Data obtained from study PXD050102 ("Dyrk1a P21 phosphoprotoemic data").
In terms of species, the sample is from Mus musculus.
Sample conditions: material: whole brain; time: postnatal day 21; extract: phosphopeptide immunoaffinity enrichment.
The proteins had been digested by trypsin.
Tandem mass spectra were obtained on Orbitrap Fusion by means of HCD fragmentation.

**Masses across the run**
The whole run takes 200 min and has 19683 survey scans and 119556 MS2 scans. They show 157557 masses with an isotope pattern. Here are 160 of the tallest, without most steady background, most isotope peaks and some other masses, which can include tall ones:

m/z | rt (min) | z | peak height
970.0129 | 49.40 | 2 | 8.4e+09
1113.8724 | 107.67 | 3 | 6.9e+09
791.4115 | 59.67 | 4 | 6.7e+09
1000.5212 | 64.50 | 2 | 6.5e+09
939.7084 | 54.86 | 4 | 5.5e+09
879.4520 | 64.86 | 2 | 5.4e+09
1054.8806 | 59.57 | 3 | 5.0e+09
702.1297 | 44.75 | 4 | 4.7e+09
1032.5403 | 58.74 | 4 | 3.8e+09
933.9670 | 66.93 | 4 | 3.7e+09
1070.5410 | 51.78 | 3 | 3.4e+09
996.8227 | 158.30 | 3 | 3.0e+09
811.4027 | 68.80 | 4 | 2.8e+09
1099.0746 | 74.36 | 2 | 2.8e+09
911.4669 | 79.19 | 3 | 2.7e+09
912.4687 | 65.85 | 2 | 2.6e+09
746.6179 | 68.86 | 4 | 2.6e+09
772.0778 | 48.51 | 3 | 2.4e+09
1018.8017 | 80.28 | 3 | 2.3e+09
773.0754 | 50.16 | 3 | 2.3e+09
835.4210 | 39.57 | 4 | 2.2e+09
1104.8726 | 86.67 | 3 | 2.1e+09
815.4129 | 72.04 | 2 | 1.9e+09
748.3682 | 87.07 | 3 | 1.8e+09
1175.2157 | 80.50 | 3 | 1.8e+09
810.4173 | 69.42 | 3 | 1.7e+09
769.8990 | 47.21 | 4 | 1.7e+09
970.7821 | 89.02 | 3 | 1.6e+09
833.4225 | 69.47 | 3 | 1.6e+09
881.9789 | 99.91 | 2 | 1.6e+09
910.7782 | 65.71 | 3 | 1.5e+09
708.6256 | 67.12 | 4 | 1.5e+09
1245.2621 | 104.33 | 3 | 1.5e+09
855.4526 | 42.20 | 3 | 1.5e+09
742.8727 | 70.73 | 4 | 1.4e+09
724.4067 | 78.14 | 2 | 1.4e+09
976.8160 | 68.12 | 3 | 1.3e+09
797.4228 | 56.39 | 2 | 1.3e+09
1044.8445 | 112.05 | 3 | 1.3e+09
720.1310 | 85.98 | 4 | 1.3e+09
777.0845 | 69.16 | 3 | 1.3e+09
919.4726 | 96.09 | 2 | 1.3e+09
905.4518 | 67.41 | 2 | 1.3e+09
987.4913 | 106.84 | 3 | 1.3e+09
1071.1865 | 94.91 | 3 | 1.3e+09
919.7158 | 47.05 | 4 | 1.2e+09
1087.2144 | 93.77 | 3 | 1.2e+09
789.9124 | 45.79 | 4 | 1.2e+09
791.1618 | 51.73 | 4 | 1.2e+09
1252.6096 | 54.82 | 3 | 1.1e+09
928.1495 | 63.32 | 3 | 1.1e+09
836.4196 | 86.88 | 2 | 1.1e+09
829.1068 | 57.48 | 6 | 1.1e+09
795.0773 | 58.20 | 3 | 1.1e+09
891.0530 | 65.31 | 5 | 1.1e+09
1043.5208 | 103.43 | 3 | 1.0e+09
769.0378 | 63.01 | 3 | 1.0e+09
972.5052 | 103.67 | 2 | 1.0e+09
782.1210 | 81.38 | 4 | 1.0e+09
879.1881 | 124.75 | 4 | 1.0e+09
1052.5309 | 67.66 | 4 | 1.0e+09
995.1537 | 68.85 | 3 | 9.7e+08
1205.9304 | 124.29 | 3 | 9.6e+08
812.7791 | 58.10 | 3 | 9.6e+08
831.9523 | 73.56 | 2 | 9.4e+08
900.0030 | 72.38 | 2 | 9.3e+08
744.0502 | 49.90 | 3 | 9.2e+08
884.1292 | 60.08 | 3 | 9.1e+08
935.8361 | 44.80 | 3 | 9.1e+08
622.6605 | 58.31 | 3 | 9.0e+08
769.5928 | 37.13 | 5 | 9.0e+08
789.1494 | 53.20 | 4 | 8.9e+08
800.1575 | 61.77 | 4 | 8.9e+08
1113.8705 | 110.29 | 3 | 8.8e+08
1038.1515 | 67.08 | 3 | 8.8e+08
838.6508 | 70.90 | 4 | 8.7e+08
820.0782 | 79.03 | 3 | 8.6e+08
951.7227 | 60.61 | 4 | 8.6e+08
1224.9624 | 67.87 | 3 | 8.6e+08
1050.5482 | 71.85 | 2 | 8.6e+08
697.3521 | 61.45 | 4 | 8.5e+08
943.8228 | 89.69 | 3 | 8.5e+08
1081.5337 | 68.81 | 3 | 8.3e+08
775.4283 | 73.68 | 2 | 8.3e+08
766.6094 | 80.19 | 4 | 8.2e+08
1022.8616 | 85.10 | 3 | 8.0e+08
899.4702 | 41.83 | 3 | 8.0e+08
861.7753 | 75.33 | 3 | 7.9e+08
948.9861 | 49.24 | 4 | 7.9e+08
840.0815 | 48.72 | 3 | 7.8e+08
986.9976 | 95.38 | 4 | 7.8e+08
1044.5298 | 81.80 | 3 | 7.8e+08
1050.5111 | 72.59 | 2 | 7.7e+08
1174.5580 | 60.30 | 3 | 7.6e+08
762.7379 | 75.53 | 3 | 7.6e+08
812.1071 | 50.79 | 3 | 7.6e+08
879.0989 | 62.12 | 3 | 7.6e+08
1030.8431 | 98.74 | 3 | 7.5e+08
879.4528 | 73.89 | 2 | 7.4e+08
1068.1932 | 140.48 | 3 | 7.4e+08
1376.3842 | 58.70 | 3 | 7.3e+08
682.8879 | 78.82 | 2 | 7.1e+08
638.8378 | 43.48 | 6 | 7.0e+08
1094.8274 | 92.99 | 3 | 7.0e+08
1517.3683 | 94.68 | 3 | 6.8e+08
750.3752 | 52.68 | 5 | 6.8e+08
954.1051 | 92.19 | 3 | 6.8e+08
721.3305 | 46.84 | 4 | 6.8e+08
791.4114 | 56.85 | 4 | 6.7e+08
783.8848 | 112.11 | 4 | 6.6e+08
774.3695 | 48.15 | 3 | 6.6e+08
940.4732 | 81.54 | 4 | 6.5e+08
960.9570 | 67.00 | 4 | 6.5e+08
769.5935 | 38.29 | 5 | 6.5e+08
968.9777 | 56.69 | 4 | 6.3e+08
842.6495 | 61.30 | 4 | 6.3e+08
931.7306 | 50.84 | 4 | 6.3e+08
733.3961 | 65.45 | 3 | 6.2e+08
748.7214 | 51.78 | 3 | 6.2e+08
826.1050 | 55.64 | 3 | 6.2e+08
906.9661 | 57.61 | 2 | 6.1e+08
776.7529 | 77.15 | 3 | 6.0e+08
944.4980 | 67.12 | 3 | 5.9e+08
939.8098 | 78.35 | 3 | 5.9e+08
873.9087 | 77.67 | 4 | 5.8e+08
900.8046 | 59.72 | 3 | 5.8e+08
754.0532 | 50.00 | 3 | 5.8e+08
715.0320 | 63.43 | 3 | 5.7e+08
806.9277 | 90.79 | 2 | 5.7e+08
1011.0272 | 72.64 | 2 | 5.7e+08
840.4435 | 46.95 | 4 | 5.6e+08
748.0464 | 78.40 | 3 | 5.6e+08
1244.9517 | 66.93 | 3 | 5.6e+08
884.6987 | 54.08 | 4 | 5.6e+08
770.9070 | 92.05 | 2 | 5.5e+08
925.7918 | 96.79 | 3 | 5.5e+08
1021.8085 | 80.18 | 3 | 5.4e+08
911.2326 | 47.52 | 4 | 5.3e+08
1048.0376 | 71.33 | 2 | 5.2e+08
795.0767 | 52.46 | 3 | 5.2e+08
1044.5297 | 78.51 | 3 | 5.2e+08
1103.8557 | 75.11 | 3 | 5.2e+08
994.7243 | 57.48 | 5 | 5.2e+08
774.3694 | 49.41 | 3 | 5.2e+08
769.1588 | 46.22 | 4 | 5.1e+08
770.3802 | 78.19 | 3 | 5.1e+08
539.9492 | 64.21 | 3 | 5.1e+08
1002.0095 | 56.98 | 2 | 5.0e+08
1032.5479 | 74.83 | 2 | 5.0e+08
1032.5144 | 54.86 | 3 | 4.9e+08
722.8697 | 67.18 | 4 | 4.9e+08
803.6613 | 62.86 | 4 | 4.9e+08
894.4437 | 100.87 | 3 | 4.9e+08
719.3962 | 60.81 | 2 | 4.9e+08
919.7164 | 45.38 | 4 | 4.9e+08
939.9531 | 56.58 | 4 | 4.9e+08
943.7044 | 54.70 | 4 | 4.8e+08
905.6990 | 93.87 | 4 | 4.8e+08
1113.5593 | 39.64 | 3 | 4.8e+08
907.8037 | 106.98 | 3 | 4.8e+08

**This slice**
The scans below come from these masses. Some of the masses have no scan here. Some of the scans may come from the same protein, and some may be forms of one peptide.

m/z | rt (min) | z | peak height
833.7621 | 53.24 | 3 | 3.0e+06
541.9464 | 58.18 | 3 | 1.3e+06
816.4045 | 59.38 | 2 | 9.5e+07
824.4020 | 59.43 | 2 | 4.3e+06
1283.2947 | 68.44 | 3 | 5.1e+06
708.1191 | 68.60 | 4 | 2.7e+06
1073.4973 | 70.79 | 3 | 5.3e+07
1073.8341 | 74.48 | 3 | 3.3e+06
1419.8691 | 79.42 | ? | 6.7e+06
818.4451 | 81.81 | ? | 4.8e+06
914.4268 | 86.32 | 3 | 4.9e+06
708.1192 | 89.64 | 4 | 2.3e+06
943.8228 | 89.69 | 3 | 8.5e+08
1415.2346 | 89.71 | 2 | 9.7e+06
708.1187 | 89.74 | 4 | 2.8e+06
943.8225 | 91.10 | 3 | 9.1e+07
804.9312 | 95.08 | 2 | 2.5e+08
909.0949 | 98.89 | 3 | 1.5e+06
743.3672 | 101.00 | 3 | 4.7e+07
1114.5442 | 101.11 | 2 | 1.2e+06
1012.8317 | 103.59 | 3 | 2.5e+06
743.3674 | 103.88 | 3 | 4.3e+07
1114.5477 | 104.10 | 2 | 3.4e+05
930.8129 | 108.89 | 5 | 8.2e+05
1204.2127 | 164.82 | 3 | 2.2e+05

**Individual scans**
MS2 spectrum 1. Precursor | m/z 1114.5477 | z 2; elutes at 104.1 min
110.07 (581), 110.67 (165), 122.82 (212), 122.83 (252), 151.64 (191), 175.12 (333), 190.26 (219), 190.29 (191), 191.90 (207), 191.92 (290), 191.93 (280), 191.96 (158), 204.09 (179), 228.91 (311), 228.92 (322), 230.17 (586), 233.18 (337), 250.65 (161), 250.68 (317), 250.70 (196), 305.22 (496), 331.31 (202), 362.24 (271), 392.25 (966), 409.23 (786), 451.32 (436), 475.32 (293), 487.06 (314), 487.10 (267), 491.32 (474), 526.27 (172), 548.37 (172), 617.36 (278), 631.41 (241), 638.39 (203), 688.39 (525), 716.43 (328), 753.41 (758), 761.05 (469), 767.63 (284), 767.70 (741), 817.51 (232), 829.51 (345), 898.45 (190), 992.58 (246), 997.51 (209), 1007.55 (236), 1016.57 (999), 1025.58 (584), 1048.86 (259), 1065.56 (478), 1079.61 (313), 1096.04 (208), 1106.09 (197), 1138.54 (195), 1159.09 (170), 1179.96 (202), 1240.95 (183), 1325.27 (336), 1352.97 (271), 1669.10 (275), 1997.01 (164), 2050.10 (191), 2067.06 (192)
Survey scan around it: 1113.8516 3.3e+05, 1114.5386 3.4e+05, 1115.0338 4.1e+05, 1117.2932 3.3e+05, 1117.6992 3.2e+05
What it could be:
#1 [TMTpro]-SPQVLYSPVS[Phospho]PLS[Phospho]PHR, probability 0.99
Protein: Protein bassoon (Bsn, O88737)
Peak annotations: b_1+ at 392.25 | y_3+ at 409.23 | immonium H at 110.07 | y_6-H3PO4+ at 688.39 | cleaved tag at 305.22 | precursor-H3PO4++ at 1065.56 | b_5+ at 829.51 | y_1+ at 175.12 | b_4+ at 716.43 | b_7+ at 1079.61 | b_3+ at 617.36 | b_6+ at 992.58 | y_10-H3PO4+ at 1138.54

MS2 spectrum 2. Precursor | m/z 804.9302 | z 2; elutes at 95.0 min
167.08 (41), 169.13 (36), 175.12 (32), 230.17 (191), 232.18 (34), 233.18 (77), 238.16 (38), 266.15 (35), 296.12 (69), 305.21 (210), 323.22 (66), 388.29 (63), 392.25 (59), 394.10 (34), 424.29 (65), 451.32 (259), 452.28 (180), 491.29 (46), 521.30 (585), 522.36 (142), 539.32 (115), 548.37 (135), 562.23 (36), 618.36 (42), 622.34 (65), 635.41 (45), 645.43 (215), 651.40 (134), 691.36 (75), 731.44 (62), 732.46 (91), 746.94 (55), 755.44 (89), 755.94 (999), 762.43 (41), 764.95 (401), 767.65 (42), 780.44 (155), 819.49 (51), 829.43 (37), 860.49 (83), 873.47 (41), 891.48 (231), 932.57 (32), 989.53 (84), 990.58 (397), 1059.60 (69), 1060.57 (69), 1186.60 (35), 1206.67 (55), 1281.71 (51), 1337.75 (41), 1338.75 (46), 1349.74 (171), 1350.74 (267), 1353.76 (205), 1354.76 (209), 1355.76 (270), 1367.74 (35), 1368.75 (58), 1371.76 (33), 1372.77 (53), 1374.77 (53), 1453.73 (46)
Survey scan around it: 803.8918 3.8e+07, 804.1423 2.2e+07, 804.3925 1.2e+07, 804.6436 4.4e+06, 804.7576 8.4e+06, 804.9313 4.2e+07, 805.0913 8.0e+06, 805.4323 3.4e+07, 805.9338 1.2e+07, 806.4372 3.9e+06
What it could be:
#1 [TMTpro]-FS[Phospho]PIEEAK[TMTpro], probability 0.99
Protein: Protein bassoon (Bsn, O88737)
Peak annotations: precursor-H3PO4++ at 755.94 | b_2-H3PO4+ at 521.30 | y_6+ at 990.58 | y_1+ at 451.32 | cleaved tag at 305.21 | b_1+ at 452.28 | y_4+ at 780.44 | y_2+ at 522.36 | y_3+ at 651.40 | b_6-H3PO4+ at 989.53 | b_5-H3PO4+ at 860.49 | y_7-H3PO4+ at 1059.60 | b_7-H3PO4+ at 1060.57 | a_1+ at 424.29 | b_4-H3PO4+ at 731.44 | b_3-H3PO4+ at 618.36 | y_4-H2O+ at 762.43 | b_4+ at 829.43

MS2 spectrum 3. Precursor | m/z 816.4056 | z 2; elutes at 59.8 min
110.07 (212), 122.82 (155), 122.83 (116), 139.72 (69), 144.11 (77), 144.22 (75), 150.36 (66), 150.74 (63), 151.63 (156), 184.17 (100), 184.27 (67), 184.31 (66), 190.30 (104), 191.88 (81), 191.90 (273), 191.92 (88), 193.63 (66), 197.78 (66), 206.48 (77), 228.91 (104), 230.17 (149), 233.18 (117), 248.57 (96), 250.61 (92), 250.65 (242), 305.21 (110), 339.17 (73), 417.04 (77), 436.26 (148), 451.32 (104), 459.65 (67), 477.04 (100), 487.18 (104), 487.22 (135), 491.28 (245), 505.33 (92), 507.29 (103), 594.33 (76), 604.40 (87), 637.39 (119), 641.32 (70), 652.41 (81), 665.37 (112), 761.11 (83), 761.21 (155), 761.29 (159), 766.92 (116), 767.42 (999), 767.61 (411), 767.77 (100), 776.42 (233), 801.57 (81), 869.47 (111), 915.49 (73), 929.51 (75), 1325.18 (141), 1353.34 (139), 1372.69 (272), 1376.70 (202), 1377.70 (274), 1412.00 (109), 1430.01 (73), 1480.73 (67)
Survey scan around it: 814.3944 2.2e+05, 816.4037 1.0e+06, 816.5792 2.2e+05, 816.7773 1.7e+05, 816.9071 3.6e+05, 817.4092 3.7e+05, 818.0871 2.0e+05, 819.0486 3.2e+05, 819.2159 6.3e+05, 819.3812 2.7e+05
What it could be:
#1 [TMTpro]-MASAYS[Phospho]GEK[TMTpro], probability 0.95
Protein: Protein bassoon (Bsn, O88737)
Peak annotations: precursor-H3PO4++ at 767.42 | b_1+ at 436.26 | y_3+ at 637.39 | b_4+ at 665.37 | y_5-H3PO4+ at 869.47 | cleaved tag at 305.21 | y_1+ at 451.32 | b_2+ at 507.29 | b_3+ at 594.33

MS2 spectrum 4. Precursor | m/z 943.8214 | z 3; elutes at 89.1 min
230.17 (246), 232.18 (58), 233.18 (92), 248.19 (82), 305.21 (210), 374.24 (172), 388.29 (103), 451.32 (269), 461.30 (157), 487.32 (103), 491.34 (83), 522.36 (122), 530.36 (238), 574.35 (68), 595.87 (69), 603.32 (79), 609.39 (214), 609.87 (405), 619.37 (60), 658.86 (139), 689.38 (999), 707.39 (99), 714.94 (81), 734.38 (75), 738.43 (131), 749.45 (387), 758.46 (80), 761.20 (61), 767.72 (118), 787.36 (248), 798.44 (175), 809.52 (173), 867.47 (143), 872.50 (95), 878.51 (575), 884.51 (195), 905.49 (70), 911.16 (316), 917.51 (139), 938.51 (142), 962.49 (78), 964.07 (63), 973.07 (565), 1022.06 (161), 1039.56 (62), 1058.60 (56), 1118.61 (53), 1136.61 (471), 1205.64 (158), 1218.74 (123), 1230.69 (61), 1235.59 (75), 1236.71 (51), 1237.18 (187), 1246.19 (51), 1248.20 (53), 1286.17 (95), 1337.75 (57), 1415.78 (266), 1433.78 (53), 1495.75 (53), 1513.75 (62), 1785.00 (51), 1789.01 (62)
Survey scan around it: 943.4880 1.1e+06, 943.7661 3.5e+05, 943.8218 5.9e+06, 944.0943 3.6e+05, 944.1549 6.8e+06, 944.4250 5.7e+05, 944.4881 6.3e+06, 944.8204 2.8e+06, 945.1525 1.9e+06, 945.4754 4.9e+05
What it could be:
#1 [TMTpro]-S[Phospho]LSDPK[TMTpro]PLS[Phospho]PTAEESAK[TMTpro], probability 0.98
Protein: Protein bassoon (Bsn, O88737)
Peak annotations: b_4-H3PO4+ at 689.38 | y_13-H3PO4++ at 973.07 | y_8+ at 1136.61 | b_6-H3PO4++ at 609.87 | precursor-H3PO4+++ at 911.16 | y_1+ at 451.32 | y_11-H3PO4+ at 1415.78 | b_4+ at 787.36 | int(PK[TMTpro]) at 530.36 | y_3+ at 609.39 | cleaved tag at 305.21 | b_9-H3PO4++ at 798.44 | y_13++ at 1022.06 | y_9-H3PO4+ at 1205.64 | y_5+ at 867.47 | y_6+ at 938.51 | b_6++ at 658.86 | y_4+ at 738.43 | b_6-H3PO4+ at 1218.74 | y_2+ at 522.36 | b_2-H3PO4+ at 487.32 | b_7++ at 707.39 | b_8-H3PO4++ at 714.94 | y_9-H3PO4++ at 603.32 | b_3-H3PO4+ at 574.35 | y_11+ at 1513.75 | y_7+ at 1039.56 | y_11-H2O+ at 1495.75 | y_8-H2O+ at 1118.61

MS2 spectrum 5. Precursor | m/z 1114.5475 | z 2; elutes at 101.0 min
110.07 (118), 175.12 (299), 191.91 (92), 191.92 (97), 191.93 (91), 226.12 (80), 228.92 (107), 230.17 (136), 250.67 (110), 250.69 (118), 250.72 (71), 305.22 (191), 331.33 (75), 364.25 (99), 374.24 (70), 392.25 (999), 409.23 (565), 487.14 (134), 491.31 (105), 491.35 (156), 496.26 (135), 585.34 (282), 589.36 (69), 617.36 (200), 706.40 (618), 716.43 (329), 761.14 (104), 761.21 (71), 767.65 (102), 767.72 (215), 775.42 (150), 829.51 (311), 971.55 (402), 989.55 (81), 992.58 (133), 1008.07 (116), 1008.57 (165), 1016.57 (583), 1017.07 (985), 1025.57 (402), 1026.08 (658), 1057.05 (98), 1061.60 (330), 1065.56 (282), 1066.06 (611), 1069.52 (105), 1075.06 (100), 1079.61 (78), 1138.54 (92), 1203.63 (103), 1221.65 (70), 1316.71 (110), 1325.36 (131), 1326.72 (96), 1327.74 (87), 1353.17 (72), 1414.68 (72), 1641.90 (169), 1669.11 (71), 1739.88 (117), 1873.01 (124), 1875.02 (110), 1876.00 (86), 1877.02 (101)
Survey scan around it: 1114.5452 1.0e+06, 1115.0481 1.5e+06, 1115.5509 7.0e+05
The same precursor as scan 1, but 3 min earlier. A modification may sit on another residue here, which would move the fragments between the two sites. Shared peaks include scan 1's b_1+, b_3+, b_4+, b_5+, b_6+, y_1+ and y_3+.
What it could be:
#1 [TMTpro]-SPQVLYS[Phospho]PVS[Phospho]PLSPHR, probability 0.99
Protein: Protein bassoon (Bsn, O88737)
Peak annotations: b_1+ at 392.25 | y_6+ at 706.40 | precursor-H3PO4++ iso1 at 1066.06 | y_3+ at 409.23 | y_9-H3PO4+ at 971.55 | b_7-H3PO4+ at 1061.60 | b_4+ at 716.43 | b_5+ at 829.51 | y_1+ at 175.12 | precursor-H3PO4++ at 1065.56 | b_3+ at 617.36 | cleaved tag at 305.22 | y_7-H3PO4+ at 775.42 | y_4+ at 496.26 | b_6+ at 992.58 | immonium H at 110.07 | y_9+ at 1069.52 | a_1+ at 364.25 | y_10-H3PO4+ at 1138.54 | int(PQ) at 226.12 | y_12-H3PO4+ at 1414.68 | a_3+ at 589.36

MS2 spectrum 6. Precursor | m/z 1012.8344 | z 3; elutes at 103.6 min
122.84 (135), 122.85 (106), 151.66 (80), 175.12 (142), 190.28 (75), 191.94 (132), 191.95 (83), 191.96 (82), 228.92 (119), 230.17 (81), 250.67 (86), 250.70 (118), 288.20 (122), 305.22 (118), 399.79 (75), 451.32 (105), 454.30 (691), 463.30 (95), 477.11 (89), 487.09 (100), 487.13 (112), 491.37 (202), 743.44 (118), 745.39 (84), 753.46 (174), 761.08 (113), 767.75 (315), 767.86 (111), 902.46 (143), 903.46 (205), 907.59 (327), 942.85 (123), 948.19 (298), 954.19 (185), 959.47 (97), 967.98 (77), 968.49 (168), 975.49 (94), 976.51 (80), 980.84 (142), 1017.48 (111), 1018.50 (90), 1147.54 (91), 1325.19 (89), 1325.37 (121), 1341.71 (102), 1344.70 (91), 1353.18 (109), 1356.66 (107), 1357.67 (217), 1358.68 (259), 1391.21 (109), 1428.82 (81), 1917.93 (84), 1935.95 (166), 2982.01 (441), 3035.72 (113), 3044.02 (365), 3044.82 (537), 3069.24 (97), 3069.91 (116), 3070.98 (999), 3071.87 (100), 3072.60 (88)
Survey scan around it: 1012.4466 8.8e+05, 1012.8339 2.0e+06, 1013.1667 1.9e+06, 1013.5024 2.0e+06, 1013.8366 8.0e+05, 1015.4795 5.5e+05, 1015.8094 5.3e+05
What it could be:
#1 [TMTpro]-SK[TMTpro]T[Phospho]PPSNLS[Phospho]PIEDASPTEELR, probability 0.65
#2 [TMTpro]-SK[TMTpro]T[Phospho]PPS[Phospho]NLSPIEDASPTEELR, probability 0.10
#3 [TMTpro]-S[Phospho]K[TMTpro]TPPSNLS[Phospho]PIEDASPTEELR, probability 0.05
These differ only in where the modification sits.
Protein: Protein bassoon (Bsn, O88737)
Peak annotations for the first candidate: b_3-H3PO4++ at 454.30 | b_3-H3PO4+ at 907.59 | y_8+ at 902.46 | y_1+ at 175.12 | y_2+ at 288.20 | cleaved tag at 305.22 | y_9+ at 1017.48 | y_12+ at 1356.66

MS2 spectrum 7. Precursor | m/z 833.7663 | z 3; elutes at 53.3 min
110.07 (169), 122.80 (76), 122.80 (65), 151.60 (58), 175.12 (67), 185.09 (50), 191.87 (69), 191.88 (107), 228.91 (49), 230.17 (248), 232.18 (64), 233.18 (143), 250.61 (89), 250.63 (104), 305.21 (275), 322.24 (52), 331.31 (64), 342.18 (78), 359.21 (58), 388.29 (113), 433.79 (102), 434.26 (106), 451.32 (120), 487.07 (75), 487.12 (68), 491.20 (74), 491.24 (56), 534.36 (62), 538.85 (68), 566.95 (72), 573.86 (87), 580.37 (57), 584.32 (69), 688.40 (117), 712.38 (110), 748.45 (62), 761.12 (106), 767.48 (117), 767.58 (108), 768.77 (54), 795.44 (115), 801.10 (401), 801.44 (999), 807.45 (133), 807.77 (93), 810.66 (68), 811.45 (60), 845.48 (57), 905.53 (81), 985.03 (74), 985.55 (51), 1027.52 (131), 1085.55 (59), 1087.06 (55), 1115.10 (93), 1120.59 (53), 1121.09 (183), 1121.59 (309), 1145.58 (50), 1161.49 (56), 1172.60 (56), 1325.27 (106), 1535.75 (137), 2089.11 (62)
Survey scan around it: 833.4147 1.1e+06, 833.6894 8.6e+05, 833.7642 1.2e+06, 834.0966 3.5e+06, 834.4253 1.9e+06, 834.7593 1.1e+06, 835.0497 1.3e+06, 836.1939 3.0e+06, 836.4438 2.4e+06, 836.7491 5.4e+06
What it could be:
#1 [TMTpro]-EK[TMTpro]PLS[Phospho]GGDSEVGAPQPSR, probability 0.98
Protein: Protein bassoon (Bsn, O88737)
Peak annotations: precursor-H3PO4+++ iso1 at 801.44 | precursor-H3PO4+++ at 801.10 | cleaved tag at 305.21 | y_16-H3PO4+ at 1535.75 | y_10+ at 1027.52 | y_7+ at 712.38 | b_1+ at 434.26 | b_2++ at 433.79 | y_3-NH3+ at 342.18 | y_5+ at 584.32 | b_4++ at 538.85 | y_1+ at 175.12 | y_8+ at 811.45 | y_3+ at 359.21 | b_11-H3PO4++ at 845.48

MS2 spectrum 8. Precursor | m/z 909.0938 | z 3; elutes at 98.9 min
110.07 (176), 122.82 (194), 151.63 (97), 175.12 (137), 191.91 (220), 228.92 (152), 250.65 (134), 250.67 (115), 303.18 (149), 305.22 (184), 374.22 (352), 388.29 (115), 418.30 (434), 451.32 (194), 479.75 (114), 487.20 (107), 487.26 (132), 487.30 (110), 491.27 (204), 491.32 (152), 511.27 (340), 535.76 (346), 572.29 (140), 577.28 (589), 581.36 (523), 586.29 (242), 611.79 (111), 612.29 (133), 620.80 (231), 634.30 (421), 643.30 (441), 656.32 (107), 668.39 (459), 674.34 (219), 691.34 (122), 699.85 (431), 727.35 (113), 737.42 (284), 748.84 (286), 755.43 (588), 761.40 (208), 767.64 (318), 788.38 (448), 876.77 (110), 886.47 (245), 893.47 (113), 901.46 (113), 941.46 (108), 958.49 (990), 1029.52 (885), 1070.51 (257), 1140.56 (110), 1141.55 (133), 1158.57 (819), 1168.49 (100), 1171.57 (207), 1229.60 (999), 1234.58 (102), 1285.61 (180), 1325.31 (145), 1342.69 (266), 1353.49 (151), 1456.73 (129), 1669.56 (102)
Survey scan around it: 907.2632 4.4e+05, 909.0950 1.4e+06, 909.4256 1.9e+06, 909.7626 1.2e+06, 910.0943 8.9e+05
What it could be:
#1 [TMTpro]-LYSSMS[Phospho]DTNLAEAGLNYHAQR, probability 0.98
Protein: Protein bassoon (Bsn, O88737)
Peak annotations: y_11+ at 1229.60 | y_8+ at 958.49 | y_9+ at 1029.52 | y_10+ at 1158.57 | b_4+ at 755.43 | b_2+ at 581.36 | b_3+ at 668.39 | y_6+ at 788.38 | b_1+ at 418.30 | y_3+ at 374.22 | y_4+ at 511.27 | b_4-H2O+ at 737.42 | y_12+ at 1342.69 | b_7-H3PO4+ at 1070.51 | b_5+ at 886.47 | y_5+ at 674.34 | b_8-H3PO4+ at 1171.57 | cleaved tag at 305.22 | b_9-H3PO4+ at 1285.61 | immonium H at 110.07 | y_2+ at 303.18 | y_1+ at 175.12 | y_10-NH3+ at 1141.55 | y_13+ at 1456.73 | y_8++ at 479.75 | y_7+ at 901.46 | y_10-H2O+ at 1140.56 | y_8-NH3+ at 941.46 | b_7+ at 1168.49

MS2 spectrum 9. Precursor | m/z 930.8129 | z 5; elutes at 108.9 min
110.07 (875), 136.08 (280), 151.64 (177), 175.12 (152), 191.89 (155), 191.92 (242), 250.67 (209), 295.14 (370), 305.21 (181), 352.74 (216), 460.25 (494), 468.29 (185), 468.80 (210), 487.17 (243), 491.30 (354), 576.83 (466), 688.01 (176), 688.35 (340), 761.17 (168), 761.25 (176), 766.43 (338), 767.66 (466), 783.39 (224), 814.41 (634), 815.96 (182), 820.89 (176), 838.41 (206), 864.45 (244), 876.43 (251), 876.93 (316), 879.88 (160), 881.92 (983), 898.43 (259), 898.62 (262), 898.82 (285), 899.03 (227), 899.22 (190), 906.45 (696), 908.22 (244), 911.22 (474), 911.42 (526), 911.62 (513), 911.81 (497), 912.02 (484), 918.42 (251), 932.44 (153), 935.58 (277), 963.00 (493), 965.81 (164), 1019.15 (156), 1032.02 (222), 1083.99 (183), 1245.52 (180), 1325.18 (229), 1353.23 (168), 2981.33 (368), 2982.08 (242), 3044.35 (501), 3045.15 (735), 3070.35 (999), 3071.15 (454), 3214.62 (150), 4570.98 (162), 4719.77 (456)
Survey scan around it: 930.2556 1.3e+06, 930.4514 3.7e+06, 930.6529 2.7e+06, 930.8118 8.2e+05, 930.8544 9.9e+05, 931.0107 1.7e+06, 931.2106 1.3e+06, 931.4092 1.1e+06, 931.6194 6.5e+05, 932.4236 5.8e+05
What it could be:
#1 [TMTpro]-EEGYM[Oxidation]LDDSHC[Carbamidomethyl]VVSDSEAY[Phospho]HLGQEETDWFDK[TMTpro]PR as its M+1 isotope, probability 0.25
#2 [TMTpro]-EEGYM[Oxidation]LDDS[Phospho]HC[Carbamidomethyl]VVSDSEAYHLGQEETDWFDK[TMTpro]PR as its M+1 isotope, probability 0.15
#3 [TMTpro]-EEGY[Phospho]M[Oxidation]LDDSHC[Carbamidomethyl]VVSDSEAYHLGQEETDWFDK[TMTpro]PR as its M+1 isotope, probability 0.05
#4 [TMTpro]-EEGYM[Oxidation]LDDSHC[Carbamidomethyl]VVS[Phospho]DSEAYHLGQEETDWFDK[TMTpro]PR as its M+1 isotope, probability 0.05
These differ only in where the modification sits.
Protein: Protein bassoon (Bsn, O88737), if the peptide is right
Peak annotations for the first candidate: immonium H at 110.07 | y_12++ at 906.45 | y_13++ at 963.00 | y_6++ at 576.83 | y_14+++ iso1 at 688.35 | immonium Y at 136.08 | b_4+ at 783.39 | y_3++ at 352.74 | cleaved tag at 305.21 | y_14+++ at 688.01 | y_1+ at 175.12

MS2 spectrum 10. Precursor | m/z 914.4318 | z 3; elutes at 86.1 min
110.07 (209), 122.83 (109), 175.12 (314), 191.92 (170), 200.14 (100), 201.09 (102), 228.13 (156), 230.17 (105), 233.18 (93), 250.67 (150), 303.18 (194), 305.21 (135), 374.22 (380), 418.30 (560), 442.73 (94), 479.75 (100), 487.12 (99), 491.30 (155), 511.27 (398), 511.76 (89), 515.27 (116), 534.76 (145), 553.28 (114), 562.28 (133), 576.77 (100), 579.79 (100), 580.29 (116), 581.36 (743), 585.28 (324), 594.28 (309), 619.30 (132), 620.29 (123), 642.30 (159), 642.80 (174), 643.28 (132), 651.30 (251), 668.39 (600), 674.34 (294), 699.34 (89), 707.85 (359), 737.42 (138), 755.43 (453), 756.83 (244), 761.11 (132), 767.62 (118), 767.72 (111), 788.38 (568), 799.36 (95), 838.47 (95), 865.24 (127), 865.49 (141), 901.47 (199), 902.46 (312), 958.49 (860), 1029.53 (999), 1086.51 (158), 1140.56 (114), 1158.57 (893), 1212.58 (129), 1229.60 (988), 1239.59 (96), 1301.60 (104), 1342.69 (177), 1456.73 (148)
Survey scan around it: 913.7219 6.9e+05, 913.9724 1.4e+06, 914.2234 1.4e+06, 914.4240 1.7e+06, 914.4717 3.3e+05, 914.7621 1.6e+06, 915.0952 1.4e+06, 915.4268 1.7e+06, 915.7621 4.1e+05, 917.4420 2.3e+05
Relative to scan 8, this peptide measures about 16.01 Da heavier. The peaks in common include scan 8's y_7+, y_8+, y_8++, y_9+, y_10+, y_11+, y_12+ and y_13+.
What it could be:
#1 [TMTpro]-LYSSM[Oxidation]S[Phospho]DTNLAEAGLNYHAQR, probability 0.80
#2 [TMTpro]-LYSSM[Oxidation]SDT[Phospho]NLAEAGLNYHAQR, probability 0.15
These differ only in where the modification sits.
Protein: Protein bassoon (Bsn, O88737)
Peak annotations for the first candidate: y_9+ at 1029.53 | y_11+ at 1229.60 | y_10+ at 1158.57 | y_8+ at 958.49 | b_2+ at 581.36 | b_3+ at 668.39 | y_6+ at 788.38 | b_1+ at 418.30 | b_4+ at 755.43 | y_4+ at 511.27 | y_3+ at 374.22 | y_1+ at 175.12 | b_5+ at 902.46 | y_5+ at 674.34 | immonium H at 110.07 | y_7+ at 901.47 | y_2+ at 303.18 | y_12+ at 1342.69 | b_7-H3PO4+ at 1086.51 | int(NL) at 228.13 | y_13+ at 1456.73 | b_4-H2O+ at 737.42 | cleaved tag at 305.21 | y_11-NH3+ at 1212.58 | y_10++ iso1 at 580.29 | y_9++ at 515.27 | y_10-H2O+ at 1140.56 | b_9-H3PO4+ at 1301.60 | int(AE) at 201.09 | y_8++ at 479.75 | int(NL-CO) at 200.14 | y_10++ at 579.79 | b_5-CH4SO+ at 838.47

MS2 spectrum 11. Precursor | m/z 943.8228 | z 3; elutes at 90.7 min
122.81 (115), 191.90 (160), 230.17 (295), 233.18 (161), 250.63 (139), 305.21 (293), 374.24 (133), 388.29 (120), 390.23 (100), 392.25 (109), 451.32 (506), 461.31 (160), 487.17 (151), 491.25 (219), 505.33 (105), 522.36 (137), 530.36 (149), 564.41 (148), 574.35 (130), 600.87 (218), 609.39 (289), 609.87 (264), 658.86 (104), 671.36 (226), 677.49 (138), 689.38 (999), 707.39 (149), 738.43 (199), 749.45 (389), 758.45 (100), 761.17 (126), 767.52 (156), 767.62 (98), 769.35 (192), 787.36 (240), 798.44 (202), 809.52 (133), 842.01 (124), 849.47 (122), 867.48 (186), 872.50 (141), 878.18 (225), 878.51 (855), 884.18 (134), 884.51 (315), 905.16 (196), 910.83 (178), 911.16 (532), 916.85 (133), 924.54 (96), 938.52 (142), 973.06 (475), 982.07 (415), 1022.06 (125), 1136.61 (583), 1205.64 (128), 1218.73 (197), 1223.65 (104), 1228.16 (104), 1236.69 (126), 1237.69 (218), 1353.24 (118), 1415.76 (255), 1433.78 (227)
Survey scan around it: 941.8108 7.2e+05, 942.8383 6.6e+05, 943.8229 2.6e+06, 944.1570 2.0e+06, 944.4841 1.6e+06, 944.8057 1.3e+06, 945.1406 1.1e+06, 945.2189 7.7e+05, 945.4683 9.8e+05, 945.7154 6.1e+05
Same precursor as scan 4, but 2 min later. A modification may sit on another residue here, which would move the fragments between the two sites. The peaks in common include scan 4's y_1+, y_2+, y_3+, y_4+, y_5+, y_6+, y_8+ and y_13++.
What it could be:
#1 [TMTpro]-SLS[Phospho]DPK[TMTpro]PLS[Phospho]PTAEESAK[TMTpro], probability 0.90
#2 [TMTpro]-S[Phospho]LSDPK[TMTpro]PLS[Phospho]PTAEESAK[TMTpro], probability 0.10
These differ only in where the modification sits.
Protein: Protein bassoon (Bsn, O88737)
Peak annotations for the first candidate: b_4-H3PO4+ at 689.38 | y_8+ at 1136.61 | precursor-H3PO4+++ at 911.16 | y_1+ at 451.32 | y_13-H3PO4++ at 973.06 | cleaved tag at 305.21 | y_3+ at 609.39 | b_6-H3PO4++ at 609.87 | y_11-H3PO4+ at 1415.76 | b_4+ at 787.36 | b_9-H3PO4++ at 798.44 | y_4+ at 738.43 | b_6-H3PO4+ at 1218.73 | b_4-H2O+ at 769.35 | y_5+ at 867.48 | int(PK[TMTpro]) at 530.36 | b_7++ at 707.39 | y_6+ at 938.52 | y_2+ at 522.36 | b_3-H3PO4+ at 574.35 | y_9-H3PO4+ at 1205.64 | y_13++ at 1022.06 | y_5-H2O+ at 849.47 | b_1+ at 392.25 | b_2+ at 505.33 | b_6++ at 658.86 | y_12-H3PO4++ at 924.54

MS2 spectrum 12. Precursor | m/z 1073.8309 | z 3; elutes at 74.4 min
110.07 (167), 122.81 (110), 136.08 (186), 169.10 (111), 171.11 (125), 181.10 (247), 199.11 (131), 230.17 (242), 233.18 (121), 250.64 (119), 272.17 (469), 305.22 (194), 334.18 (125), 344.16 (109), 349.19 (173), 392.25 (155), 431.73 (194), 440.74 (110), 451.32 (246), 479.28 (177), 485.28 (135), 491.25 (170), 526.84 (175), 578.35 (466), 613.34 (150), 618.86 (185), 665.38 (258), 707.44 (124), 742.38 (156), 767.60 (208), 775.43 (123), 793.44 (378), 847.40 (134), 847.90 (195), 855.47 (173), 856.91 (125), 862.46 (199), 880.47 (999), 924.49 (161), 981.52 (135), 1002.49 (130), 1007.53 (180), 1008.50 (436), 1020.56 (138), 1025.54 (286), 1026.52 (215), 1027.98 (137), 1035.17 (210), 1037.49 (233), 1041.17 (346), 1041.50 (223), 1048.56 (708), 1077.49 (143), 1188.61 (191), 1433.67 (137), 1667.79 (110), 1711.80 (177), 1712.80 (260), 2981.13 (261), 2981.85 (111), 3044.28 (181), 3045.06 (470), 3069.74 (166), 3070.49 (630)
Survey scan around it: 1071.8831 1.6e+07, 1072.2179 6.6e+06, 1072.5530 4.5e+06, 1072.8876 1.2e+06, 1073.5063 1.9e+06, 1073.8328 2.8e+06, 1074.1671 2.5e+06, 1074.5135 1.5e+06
What it could be:
#1 [TMTpro]-SSVSQSPAPTYPSDSHYTS[Phospho]LEQNVPR as its M+1 isotope, probability 0.95
Protein: Protein bassoon (Bsn, O88737)
Peak annotations: b_6+ at 880.47 | b_8+ at 1048.56 | y_2+ at 272.17 | b_3+ at 578.35 | b_5+ at 793.44 | y_9-H3PO4+ at 1025.54 | y_15-H3PO4+ iso1 at 1712.80 | b_4+ at 665.38 | int(PT-H2O) at 181.10 | b_6-H2O+ at 862.46 | cleaved tag at 305.22 | y_10-H3PO4+ at 1188.61 | immonium Y at 136.08 | y_15-H3PO4+ at 1711.80 | b_2+ at 479.28 | y_7+ at 855.47 | immonium H at 110.07 | y_8-H3PO4+ at 924.49 | y_6+ at 742.38 | b_1+ at 392.25 | y_5+ at 613.34 | a_8+ at 1020.56 | y_4+ at 485.28 | int(PT) at 199.11 | int(PT-CO) at 171.11 | b_5-H2O+ at 775.43 | int(PA) at 169.10

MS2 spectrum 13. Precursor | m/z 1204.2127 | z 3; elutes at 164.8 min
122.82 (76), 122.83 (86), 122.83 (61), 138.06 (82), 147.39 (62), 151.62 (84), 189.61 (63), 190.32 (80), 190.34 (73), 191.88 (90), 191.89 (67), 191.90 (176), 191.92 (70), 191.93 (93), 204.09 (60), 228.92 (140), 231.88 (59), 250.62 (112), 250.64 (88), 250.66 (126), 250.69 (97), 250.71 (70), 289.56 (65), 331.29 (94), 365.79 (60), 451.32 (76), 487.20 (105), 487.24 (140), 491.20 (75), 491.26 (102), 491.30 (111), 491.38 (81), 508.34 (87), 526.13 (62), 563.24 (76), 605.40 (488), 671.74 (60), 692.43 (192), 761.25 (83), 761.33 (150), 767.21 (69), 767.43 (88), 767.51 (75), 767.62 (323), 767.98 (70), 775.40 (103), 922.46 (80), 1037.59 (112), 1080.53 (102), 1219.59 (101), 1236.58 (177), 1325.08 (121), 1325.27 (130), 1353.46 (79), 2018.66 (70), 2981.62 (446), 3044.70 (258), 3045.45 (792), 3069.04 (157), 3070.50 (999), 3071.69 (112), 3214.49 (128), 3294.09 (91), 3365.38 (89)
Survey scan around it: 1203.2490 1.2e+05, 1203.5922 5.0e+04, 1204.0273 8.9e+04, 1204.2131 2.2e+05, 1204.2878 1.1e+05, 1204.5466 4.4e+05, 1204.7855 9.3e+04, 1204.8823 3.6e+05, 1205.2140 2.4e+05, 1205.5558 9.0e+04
What it could be:
#1 [TMTpro]-GYSYFTGSS[Phospho]PPLS[Phospho]PSTPSES[Phospho]PTFSPGK[TMTpro], probability 0.30
#2 [TMTpro]-GYSYFTGSS[Phospho]PPLS[Phospho]PST[Phospho]PSESPTFSPGK[TMTpro], probability 0.25
#3 [TMTpro]-GYSYFTGSS[Phospho]PPLS[Phospho]PS[Phospho]TPSESPTFSPGK[TMTpro], probability 0.10
#4 [TMTpro]-GYSYFTGSS[Phospho]PPLS[Phospho]PSTPS[Phospho]ESPTFSPGK[TMTpro], probability 0.05
These differ only in where the modification sits.
Protein: Protein bassoon (Bsn, O88737), if the peptide is right
Peak annotations for the first candidate: y_3+ at 605.40 | y_4+ at 692.43 | b_9-H3PO4+ at 1236.58 | y_7+ at 1037.59 | b_4+ at 775.40 | b_7+ at 1080.53 | y_2+ at 508.34 | b_5+ at 922.46 | y_1+ at 451.32

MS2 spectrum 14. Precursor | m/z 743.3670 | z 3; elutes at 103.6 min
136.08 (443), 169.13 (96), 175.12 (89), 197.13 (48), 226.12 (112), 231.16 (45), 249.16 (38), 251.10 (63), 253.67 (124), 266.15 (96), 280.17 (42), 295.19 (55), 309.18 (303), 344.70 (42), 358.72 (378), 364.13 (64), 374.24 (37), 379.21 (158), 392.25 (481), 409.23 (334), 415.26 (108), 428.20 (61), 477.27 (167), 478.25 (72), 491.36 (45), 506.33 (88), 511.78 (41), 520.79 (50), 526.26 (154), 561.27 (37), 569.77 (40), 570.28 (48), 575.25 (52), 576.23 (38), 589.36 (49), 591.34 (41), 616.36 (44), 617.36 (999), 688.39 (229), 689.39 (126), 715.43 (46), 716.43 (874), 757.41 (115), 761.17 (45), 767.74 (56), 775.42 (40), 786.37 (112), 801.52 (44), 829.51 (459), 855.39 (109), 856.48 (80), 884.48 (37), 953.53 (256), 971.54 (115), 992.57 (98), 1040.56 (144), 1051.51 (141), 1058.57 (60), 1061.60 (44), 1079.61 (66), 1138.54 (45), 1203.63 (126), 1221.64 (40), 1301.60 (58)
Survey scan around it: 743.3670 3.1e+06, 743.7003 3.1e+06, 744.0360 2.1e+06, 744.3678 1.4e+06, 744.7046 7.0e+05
Same neutral mass as scan 5, in a different charge state, but 3 min later. A modification may sit on another residue here, which would move the fragments between the two sites. Shared peaks include scan 5's b_1+, b_3+, b_4+, b_5+, b_6+, y_1+ and y_3+.
What it could be:
#1 [TMTpro]-SPQVLYSPVS[Phospho]PLS[Phospho]PHR, probability 0.99
Protein: Protein bassoon (Bsn, O88737)
Peak annotations: b_3+ at 617.36 | b_4+ at 716.43 | b_1+ at 392.25 | b_5+ at 829.51 | immonium Y at 136.08 | y_3+ at 409.23 | y_6-H3PO4+ at 688.39 | y_9-H3PO4++ at 526.26 | y_9-H3PO4+ at 1051.51 | y_6+ at 786.37 | int(PQ) at 226.12 | y_7-H3PO4+ at 855.39 | b_6+ at 992.57 | int(PV-CO) at 169.13 | y_1+ at 175.12 | y_4-H3PO4+ at 478.25 | b_7+ at 1079.61 | int(PVS[Phospho]) at 364.13 | int(YS) at 251.10 | y_7-H3PO4++ at 428.20 | y_11-H3PO4+ at 1301.60 | y_9++ at 575.25 | a_3+ at 589.36 | y_10-H3PO4++ iso1 at 570.28 | int(PV) at 197.13 | y_10-H3PO4+ at 1138.54 | b_7-H2O+ at 1061.60 | a_5+ at 801.52 | y_6-H3PO4++ at 344.70 | y_5-H3PO4+ at 591.34 | y_10-H3PO4++ at 569.77 | y_4+ at 576.23

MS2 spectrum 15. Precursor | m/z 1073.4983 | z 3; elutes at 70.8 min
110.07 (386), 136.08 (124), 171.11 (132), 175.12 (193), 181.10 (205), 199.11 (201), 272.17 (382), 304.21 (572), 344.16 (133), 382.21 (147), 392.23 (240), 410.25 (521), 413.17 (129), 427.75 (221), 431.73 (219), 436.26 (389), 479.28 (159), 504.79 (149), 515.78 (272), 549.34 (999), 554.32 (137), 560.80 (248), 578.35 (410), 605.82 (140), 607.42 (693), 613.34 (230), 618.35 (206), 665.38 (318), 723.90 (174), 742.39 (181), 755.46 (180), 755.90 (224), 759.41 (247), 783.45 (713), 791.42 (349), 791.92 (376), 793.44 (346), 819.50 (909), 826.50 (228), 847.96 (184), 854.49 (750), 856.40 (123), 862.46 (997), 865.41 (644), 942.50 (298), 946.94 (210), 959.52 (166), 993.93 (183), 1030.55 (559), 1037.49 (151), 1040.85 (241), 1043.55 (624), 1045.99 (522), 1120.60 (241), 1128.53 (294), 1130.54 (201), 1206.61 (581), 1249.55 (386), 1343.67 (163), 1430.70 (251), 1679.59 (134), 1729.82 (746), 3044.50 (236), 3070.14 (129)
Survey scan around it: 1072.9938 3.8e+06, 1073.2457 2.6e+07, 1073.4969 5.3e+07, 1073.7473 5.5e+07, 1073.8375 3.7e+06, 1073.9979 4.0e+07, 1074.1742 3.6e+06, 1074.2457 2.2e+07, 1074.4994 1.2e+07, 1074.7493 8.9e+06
What it could be:
#1 [TMTpro]-SSVSQS[Phospho]PAPTYPSDSHYTSLEQNVPR, probability 0.99
Protein: Protein bassoon (Bsn, O88737)
Peak annotations: b_6-H3PO4+ at 862.46 | y_15+ at 1729.82 | y_15++ at 865.41 | y_9+ at 1043.55 | y_10+ at 1206.61 | b_8-H3PO4+ at 1030.55 | y_18++ at 1045.99 | b_3+ at 578.35 | immonium H at 110.07 | y_2+ at 272.17 | b_5+ at 793.44 | b_4+ at 665.38 | y_8+ at 942.50 | b_8+ at 1128.53 | y_12+ at 1430.70 | precursor-H3PO4+++ at 1040.85 | y_5+ at 613.34 | y_16++ at 946.94 | int(PT-H2O) at 181.10 | int(PT) at 199.11 | y_1+ at 175.12 | y_6+ at 742.39 | b_7-H3PO4+ at 959.52 | y_11+ at 1343.67 | b_2+ at 479.28 | int(PT-CO) at 171.11 | immonium Y at 136.08

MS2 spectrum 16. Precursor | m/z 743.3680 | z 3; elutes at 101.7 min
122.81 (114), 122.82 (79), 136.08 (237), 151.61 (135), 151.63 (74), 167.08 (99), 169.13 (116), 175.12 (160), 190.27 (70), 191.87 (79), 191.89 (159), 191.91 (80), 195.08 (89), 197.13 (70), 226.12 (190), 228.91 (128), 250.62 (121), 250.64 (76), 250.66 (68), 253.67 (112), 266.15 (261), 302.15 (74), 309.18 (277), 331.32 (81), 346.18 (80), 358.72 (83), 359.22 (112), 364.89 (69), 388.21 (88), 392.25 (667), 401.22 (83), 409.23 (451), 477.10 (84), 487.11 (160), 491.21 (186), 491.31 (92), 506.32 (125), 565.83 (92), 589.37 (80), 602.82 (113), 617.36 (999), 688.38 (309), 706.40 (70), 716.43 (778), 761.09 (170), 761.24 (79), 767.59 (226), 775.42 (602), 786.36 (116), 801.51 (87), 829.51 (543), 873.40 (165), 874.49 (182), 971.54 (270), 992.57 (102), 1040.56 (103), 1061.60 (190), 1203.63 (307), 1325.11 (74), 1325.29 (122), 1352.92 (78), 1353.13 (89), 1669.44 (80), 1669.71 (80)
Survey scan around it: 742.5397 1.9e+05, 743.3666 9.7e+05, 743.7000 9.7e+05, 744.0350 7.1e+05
The same neutral mass as scan 1, in a different charge state, but 2 min earlier. A modification may sit on another residue here, which would move the fragments between the two sites. Recurring here: scan 1's b_1+, b_3+, b_4+, b_5+, b_6+, y_1+ and y_3+.
What it could be:
#1 [TMTpro]-SPQVLYS[Phospho]PVSPLS[Phospho]PHR, probability 0.95
Protein: Protein bassoon (Bsn, O88737)
Peak annotations: b_3+ at 617.36 | b_4+ at 716.43 | b_1+ at 392.25 | y_7-H3PO4+ at 775.42 | b_5+ at 829.51 | y_3+ at 409.23 | y_9-H3PO4+ at 971.54 | immonium Y at 136.08 | int(PQ) at 226.12 | b_7-H3PO4+ at 1061.60 | y_8-H3PO4+ at 874.49 | y_7+ at 873.40 | y_1+ at 175.12 | y_6+ at 786.36 | int(PV-CO) at 169.13 | b_6+ at 992.57 | y_7-H3PO4++ at 388.21 | a_3+ at 589.37 | int(PV) at 197.13

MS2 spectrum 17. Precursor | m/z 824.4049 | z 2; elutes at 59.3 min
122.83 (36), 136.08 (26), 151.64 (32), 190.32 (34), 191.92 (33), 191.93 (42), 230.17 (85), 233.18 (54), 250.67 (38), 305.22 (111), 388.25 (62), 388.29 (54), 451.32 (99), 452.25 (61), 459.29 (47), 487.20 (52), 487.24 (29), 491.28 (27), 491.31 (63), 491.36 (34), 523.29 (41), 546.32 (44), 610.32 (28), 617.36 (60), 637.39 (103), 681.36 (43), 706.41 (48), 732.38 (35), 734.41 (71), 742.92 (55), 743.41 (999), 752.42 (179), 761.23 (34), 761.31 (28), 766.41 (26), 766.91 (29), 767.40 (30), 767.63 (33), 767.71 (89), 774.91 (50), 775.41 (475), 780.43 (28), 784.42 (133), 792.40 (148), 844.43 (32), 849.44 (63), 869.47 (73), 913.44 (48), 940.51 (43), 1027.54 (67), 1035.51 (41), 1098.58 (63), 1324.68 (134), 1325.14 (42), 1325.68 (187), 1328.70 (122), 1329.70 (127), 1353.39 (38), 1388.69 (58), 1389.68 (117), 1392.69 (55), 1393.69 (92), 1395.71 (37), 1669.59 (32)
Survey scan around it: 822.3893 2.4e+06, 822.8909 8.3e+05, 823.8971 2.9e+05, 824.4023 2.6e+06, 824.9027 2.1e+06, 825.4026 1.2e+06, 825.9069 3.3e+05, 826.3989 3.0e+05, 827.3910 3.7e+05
Compared with scan 3, the neutral mass is about 16.00 Da heavier. The peaks in common include scan 3's y_1+ and y_3+. Shifted by that mass: that scan's b_1+ to 452.25, b_2+ to 523.29, b_3+ to 610.32, b_4+ to 681.36.
What it could be:
#1 [TMTpro]-M[Oxidation]ASAYS[Phospho]GEK[TMTpro], probability 0.99
Protein: Protein bassoon (Bsn, O88737)
Peak annotations: precursor-H3PO4++ at 775.41 | precursor-CH4SO++ at 792.40 | cleaved tag at 305.22 | y_3+ at 637.39 | y_1+ at 451.32 | y_5-H3PO4+ at 869.47 | y_7-H3PO4+ at 1027.54 | y_8-H3PO4+ at 1098.58 | b_1+ at 452.25 | b_4-CH4SO+ at 617.36 | y_4-H3PO4+ at 706.41 | b_6-H3PO4+ at 913.44 | b_2-CH4SO+ at 459.29 | b_3-CH4SO+ at 546.32 | b_4+ at 681.36 | y_6-H3PO4+ at 940.51 | b_2+ at 523.29 | b_5+ at 844.43 | b_5-CH4SO+ at 780.43 | b_3+ at 610.32 | immonium Y at 136.08

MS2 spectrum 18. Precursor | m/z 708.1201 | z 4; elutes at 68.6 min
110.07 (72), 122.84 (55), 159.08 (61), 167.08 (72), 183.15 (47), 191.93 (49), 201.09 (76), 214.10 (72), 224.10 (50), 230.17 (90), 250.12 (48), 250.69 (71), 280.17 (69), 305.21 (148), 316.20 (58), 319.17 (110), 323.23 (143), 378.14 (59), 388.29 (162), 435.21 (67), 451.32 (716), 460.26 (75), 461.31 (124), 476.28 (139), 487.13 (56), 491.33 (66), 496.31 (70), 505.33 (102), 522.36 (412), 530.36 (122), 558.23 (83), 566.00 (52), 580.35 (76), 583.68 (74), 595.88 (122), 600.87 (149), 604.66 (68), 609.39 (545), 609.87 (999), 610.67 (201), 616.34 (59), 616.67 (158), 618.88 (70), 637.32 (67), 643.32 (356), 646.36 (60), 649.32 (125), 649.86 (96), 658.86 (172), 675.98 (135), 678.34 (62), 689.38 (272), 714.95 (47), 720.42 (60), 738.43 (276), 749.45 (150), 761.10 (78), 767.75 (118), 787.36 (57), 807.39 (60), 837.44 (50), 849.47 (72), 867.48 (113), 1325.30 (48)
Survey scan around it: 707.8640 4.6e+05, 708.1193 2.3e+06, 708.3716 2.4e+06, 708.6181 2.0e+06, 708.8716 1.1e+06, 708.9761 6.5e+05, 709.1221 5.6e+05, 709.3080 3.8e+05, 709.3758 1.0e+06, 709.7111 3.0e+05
The same neutral mass as scan 11, at another charge, but 22 min earlier. Shared peaks include scan 11's b_2+, b_4+, b_6++, y_1+, y_2+, y_3+, y_4+ and y_5+.
What it could be:
#1 [TMTpro]-SLS[Phospho]DPK[TMTpro]PLS[Phospho]PTAEESAK[TMTpro], probability 0.85
#2 [TMTpro]-SLS[Phospho]DPK[TMTpro]PLSPT[Phospho]AEESAK[TMTpro], probability 0.05
These differ only in where the modification sits.
Protein: Protein bassoon (Bsn, O88737)
Peak annotations for the first candidate: b_6-H3PO4++ at 609.87 | y_1+ at 451.32 | y_3+ at 609.39 | y_2+ at 522.36 | y_4+ at 738.43 | b_4-H3PO4+ at 689.38 | b_6++ at 658.86 | cleaved tag at 305.21 | int(PK[TMTpro]) at 530.36 | y_5+ at 867.48 | b_2+ at 505.33 | b_6-H2O++ at 649.86 | int(AE) at 201.09 | y_5-H2O+ at 849.47 | int(SA) at 159.08 | y_4-H2O+ at 720.42 | int(PLS[Phospho]) at 378.14 | b_4+ at 787.36 | b_8-H3PO4++ at 714.95

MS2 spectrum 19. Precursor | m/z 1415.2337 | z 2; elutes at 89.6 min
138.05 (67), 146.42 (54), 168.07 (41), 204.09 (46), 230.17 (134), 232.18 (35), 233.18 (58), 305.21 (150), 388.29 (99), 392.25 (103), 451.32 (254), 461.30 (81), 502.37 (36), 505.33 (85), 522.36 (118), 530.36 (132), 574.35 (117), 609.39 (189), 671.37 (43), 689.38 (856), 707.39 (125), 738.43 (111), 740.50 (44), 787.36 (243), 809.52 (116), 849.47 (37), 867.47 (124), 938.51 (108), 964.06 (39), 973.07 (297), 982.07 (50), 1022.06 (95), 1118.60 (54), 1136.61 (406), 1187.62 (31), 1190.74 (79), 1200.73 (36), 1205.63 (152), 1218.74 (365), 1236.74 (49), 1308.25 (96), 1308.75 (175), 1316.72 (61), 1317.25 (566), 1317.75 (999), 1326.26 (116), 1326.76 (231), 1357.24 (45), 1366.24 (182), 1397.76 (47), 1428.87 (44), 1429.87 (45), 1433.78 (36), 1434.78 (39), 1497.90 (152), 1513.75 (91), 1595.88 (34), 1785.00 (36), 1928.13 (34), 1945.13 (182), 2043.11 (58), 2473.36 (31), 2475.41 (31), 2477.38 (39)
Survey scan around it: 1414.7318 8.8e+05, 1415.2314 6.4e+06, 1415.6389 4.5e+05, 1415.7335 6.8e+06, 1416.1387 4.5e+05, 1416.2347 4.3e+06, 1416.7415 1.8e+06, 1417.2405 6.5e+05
Same neutral mass as scan 18, in a different charge state, but 21 min later. Recurring here: scan 18's b_2+, b_4+, y_1+, y_2+, y_3+, y_4+ and y_5+.
What it could be:
#1 [TMTpro]-SLS[Phospho]DPK[TMTpro]PLS[Phospho]PTAEESAK[TMTpro], probability 0.98
Protein: Protein bassoon (Bsn, O88737)
Peak annotations: b_4-H3PO4+ at 689.38 | y_8+ at 1136.61 | b_6-H3PO4+ at 1218.74 | y_13-H3PO4++ at 973.07 | y_1+ at 451.32 | b_4+ at 787.36 | y_3+ at 609.39 | precursor-H3PO4++ at 1366.24 | y_13-H3PO4+ at 1945.13 | y_9-H3PO4+ at 1205.63 | cleaved tag at 305.21 | int(PK[TMTpro]) at 530.36 | y_5+ at 867.47 | y_2+ at 522.36 | b_3-H3PO4+ at 574.35 | y_4+ at 738.43 | y_6+ at 938.51 | b_1+ at 392.25 | y_13++ at 1022.06 | y_11+ at 1513.75 | b_2+ at 505.33 | b_6+ at 1316.72 | y_13+ at 2043.11 | y_8-H2O+ at 1118.60 | b_8-H3PO4+ iso1 at 1429.87 | b_8-H3PO4+ at 1428.87 | int(PK[TMTpro]PL) at 740.50 | y_5-H2O+ at 849.47 | int(PK[TMTpro]-CO) at 502.37 | b_9-H3PO4+ at 1595.88

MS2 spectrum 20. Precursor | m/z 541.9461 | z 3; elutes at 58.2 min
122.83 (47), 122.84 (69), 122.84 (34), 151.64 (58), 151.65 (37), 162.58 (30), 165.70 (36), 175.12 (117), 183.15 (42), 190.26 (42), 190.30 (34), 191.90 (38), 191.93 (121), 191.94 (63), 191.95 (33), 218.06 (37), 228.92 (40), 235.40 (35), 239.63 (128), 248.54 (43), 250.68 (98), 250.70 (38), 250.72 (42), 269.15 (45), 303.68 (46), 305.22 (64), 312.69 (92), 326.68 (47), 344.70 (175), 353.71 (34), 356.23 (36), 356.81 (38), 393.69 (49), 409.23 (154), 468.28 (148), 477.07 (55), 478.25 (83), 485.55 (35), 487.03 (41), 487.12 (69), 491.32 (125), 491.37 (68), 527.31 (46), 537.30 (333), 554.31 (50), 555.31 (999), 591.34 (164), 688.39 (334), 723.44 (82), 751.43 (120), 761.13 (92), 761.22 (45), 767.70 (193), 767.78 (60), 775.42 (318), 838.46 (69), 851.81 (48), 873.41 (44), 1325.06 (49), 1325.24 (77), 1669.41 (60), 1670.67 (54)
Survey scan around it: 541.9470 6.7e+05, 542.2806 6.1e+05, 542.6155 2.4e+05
Against scan 16, this peptide measures about 604.27 Da lighter. Recurring here: scan 16's y_1+, y_3+ and y_7+.
What it could be:
#1 [TMTpro]-YSPVSPLS[Phospho]PHR, probability 0.99
Protein: Protein bassoon (Bsn, O88737)
Peak annotations: b_2+ at 555.31 | y_6-H3PO4+ at 688.39 | b_2-H2O+ at 537.30 | y_7-H3PO4+ at 775.42 | y_6-H3PO4++ at 344.70 | y_5-H3PO4+ at 591.34 | y_3+ at 409.23 | b_1+ at 468.28 | y_4-H3PO4++ at 239.63 | b_4+ at 751.43 | y_1+ at 175.12 | y_4-H3PO4+ at 478.25 | a_4+ at 723.44 | b_5+ at 838.46 | cleaved tag at 305.22 | y_6++ at 393.69 | a_2+ at 527.31 | y_7+ at 873.41

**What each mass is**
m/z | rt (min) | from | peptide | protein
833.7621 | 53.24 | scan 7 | [TMTpro]-EK[TMTpro]PLS[Phospho]GGDSEVGAPQPSR | Bsn
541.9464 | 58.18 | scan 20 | [TMTpro]-YSPVSPLS[Phospho]PHR | Bsn
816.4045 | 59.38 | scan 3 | [TMTpro]-MASAYS[Phospho]GEK[TMTpro] | Bsn
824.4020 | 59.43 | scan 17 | [TMTpro]-M[Oxidation]ASAYS[Phospho]GEK[TMTpro] | Bsn
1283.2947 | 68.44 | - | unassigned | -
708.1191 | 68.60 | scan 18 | [TMTpro]-SLS[Phospho]DPK[TMTpro]PLS[Phospho]PTAEESAK[TMTpro] (site uncertain) | Bsn
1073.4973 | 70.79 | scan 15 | [TMTpro]-SSVSQS[Phospho]PAPTYPSDSHYTSLEQNVPR | Bsn
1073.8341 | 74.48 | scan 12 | [TMTpro]-SSVSQSPAPTYPSDSHYTS[Phospho]LEQNVPR as its M+1 isotope | Bsn
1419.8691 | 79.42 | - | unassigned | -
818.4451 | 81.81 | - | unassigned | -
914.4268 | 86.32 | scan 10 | [TMTpro]-LYSSM[Oxidation]S[Phospho]DTNLAEAGLNYHAQR (site uncertain) | Bsn
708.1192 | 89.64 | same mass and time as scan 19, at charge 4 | [TMTpro]-SLS[Phospho]DPK[TMTpro]PLS[Phospho]PTAEESAK[TMTpro] | Bsn
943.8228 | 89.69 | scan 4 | [TMTpro]-S[Phospho]LSDPK[TMTpro]PLS[Phospho]PTAEESAK[TMTpro] | Bsn
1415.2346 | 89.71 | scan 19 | [TMTpro]-SLS[Phospho]DPK[TMTpro]PLS[Phospho]PTAEESAK[TMTpro] | Bsn
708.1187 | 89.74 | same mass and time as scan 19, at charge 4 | [TMTpro]-SLS[Phospho]DPK[TMTpro]PLS[Phospho]PTAEESAK[TMTpro] | Bsn
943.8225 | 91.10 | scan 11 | [TMTpro]-SLS[Phospho]DPK[TMTpro]PLS[Phospho]PTAEESAK[TMTpro] (site uncertain) | Bsn
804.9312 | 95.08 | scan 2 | [TMTpro]-FS[Phospho]PIEEAK[TMTpro] | Bsn
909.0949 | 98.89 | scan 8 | [TMTpro]-LYSSMS[Phospho]DTNLAEAGLNYHAQR | Bsn
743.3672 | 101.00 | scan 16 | [TMTpro]-SPQVLYS[Phospho]PVSPLS[Phospho]PHR | Bsn
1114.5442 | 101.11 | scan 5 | [TMTpro]-SPQVLYS[Phospho]PVS[Phospho]PLSPHR | Bsn
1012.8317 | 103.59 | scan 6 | [TMTpro]-SK[TMTpro]T[Phospho]PPSNLS[Phospho]PIEDASPTEELR (site uncertain) | Bsn
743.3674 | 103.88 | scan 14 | [TMTpro]-SPQVLYSPVS[Phospho]PLS[Phospho]PHR | Bsn
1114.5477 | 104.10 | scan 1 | [TMTpro]-SPQVLYSPVS[Phospho]PLS[Phospho]PHR | Bsn
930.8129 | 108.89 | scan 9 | [TMTpro]-EEGYM[Oxidation]LDDSHC[Carbamidomethyl]VVSDSEAY[Phospho]HLGQEETDWFDK[TMTpro]PR as its M+1 isotope (only a guess) | Bsn, if the peptide is right
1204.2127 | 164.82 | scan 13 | [TMTpro]-GYSYFTGSS[Phospho]PPLS[Phospho]PSTPSES[Phospho]PTFSPGK[TMTpro] (only a guess) | Bsn, if the peptide is right

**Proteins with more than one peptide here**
- Scans 1, 2, 3, 4, 5, 6, 7, 8, 10, 11, 12, 14, 15, 16, 17, 18, 19 and 20: 9 peptides of Protein bassoon (Bsn, O88737). These scans cover residues 1100-1120, 1456-1473, 1985-2005, 2799-2814, 2858-2874, 3213-3238, 3381-3388 and 3455-3463 of its 3942 residues. Scans 9 and 13 may belong here too.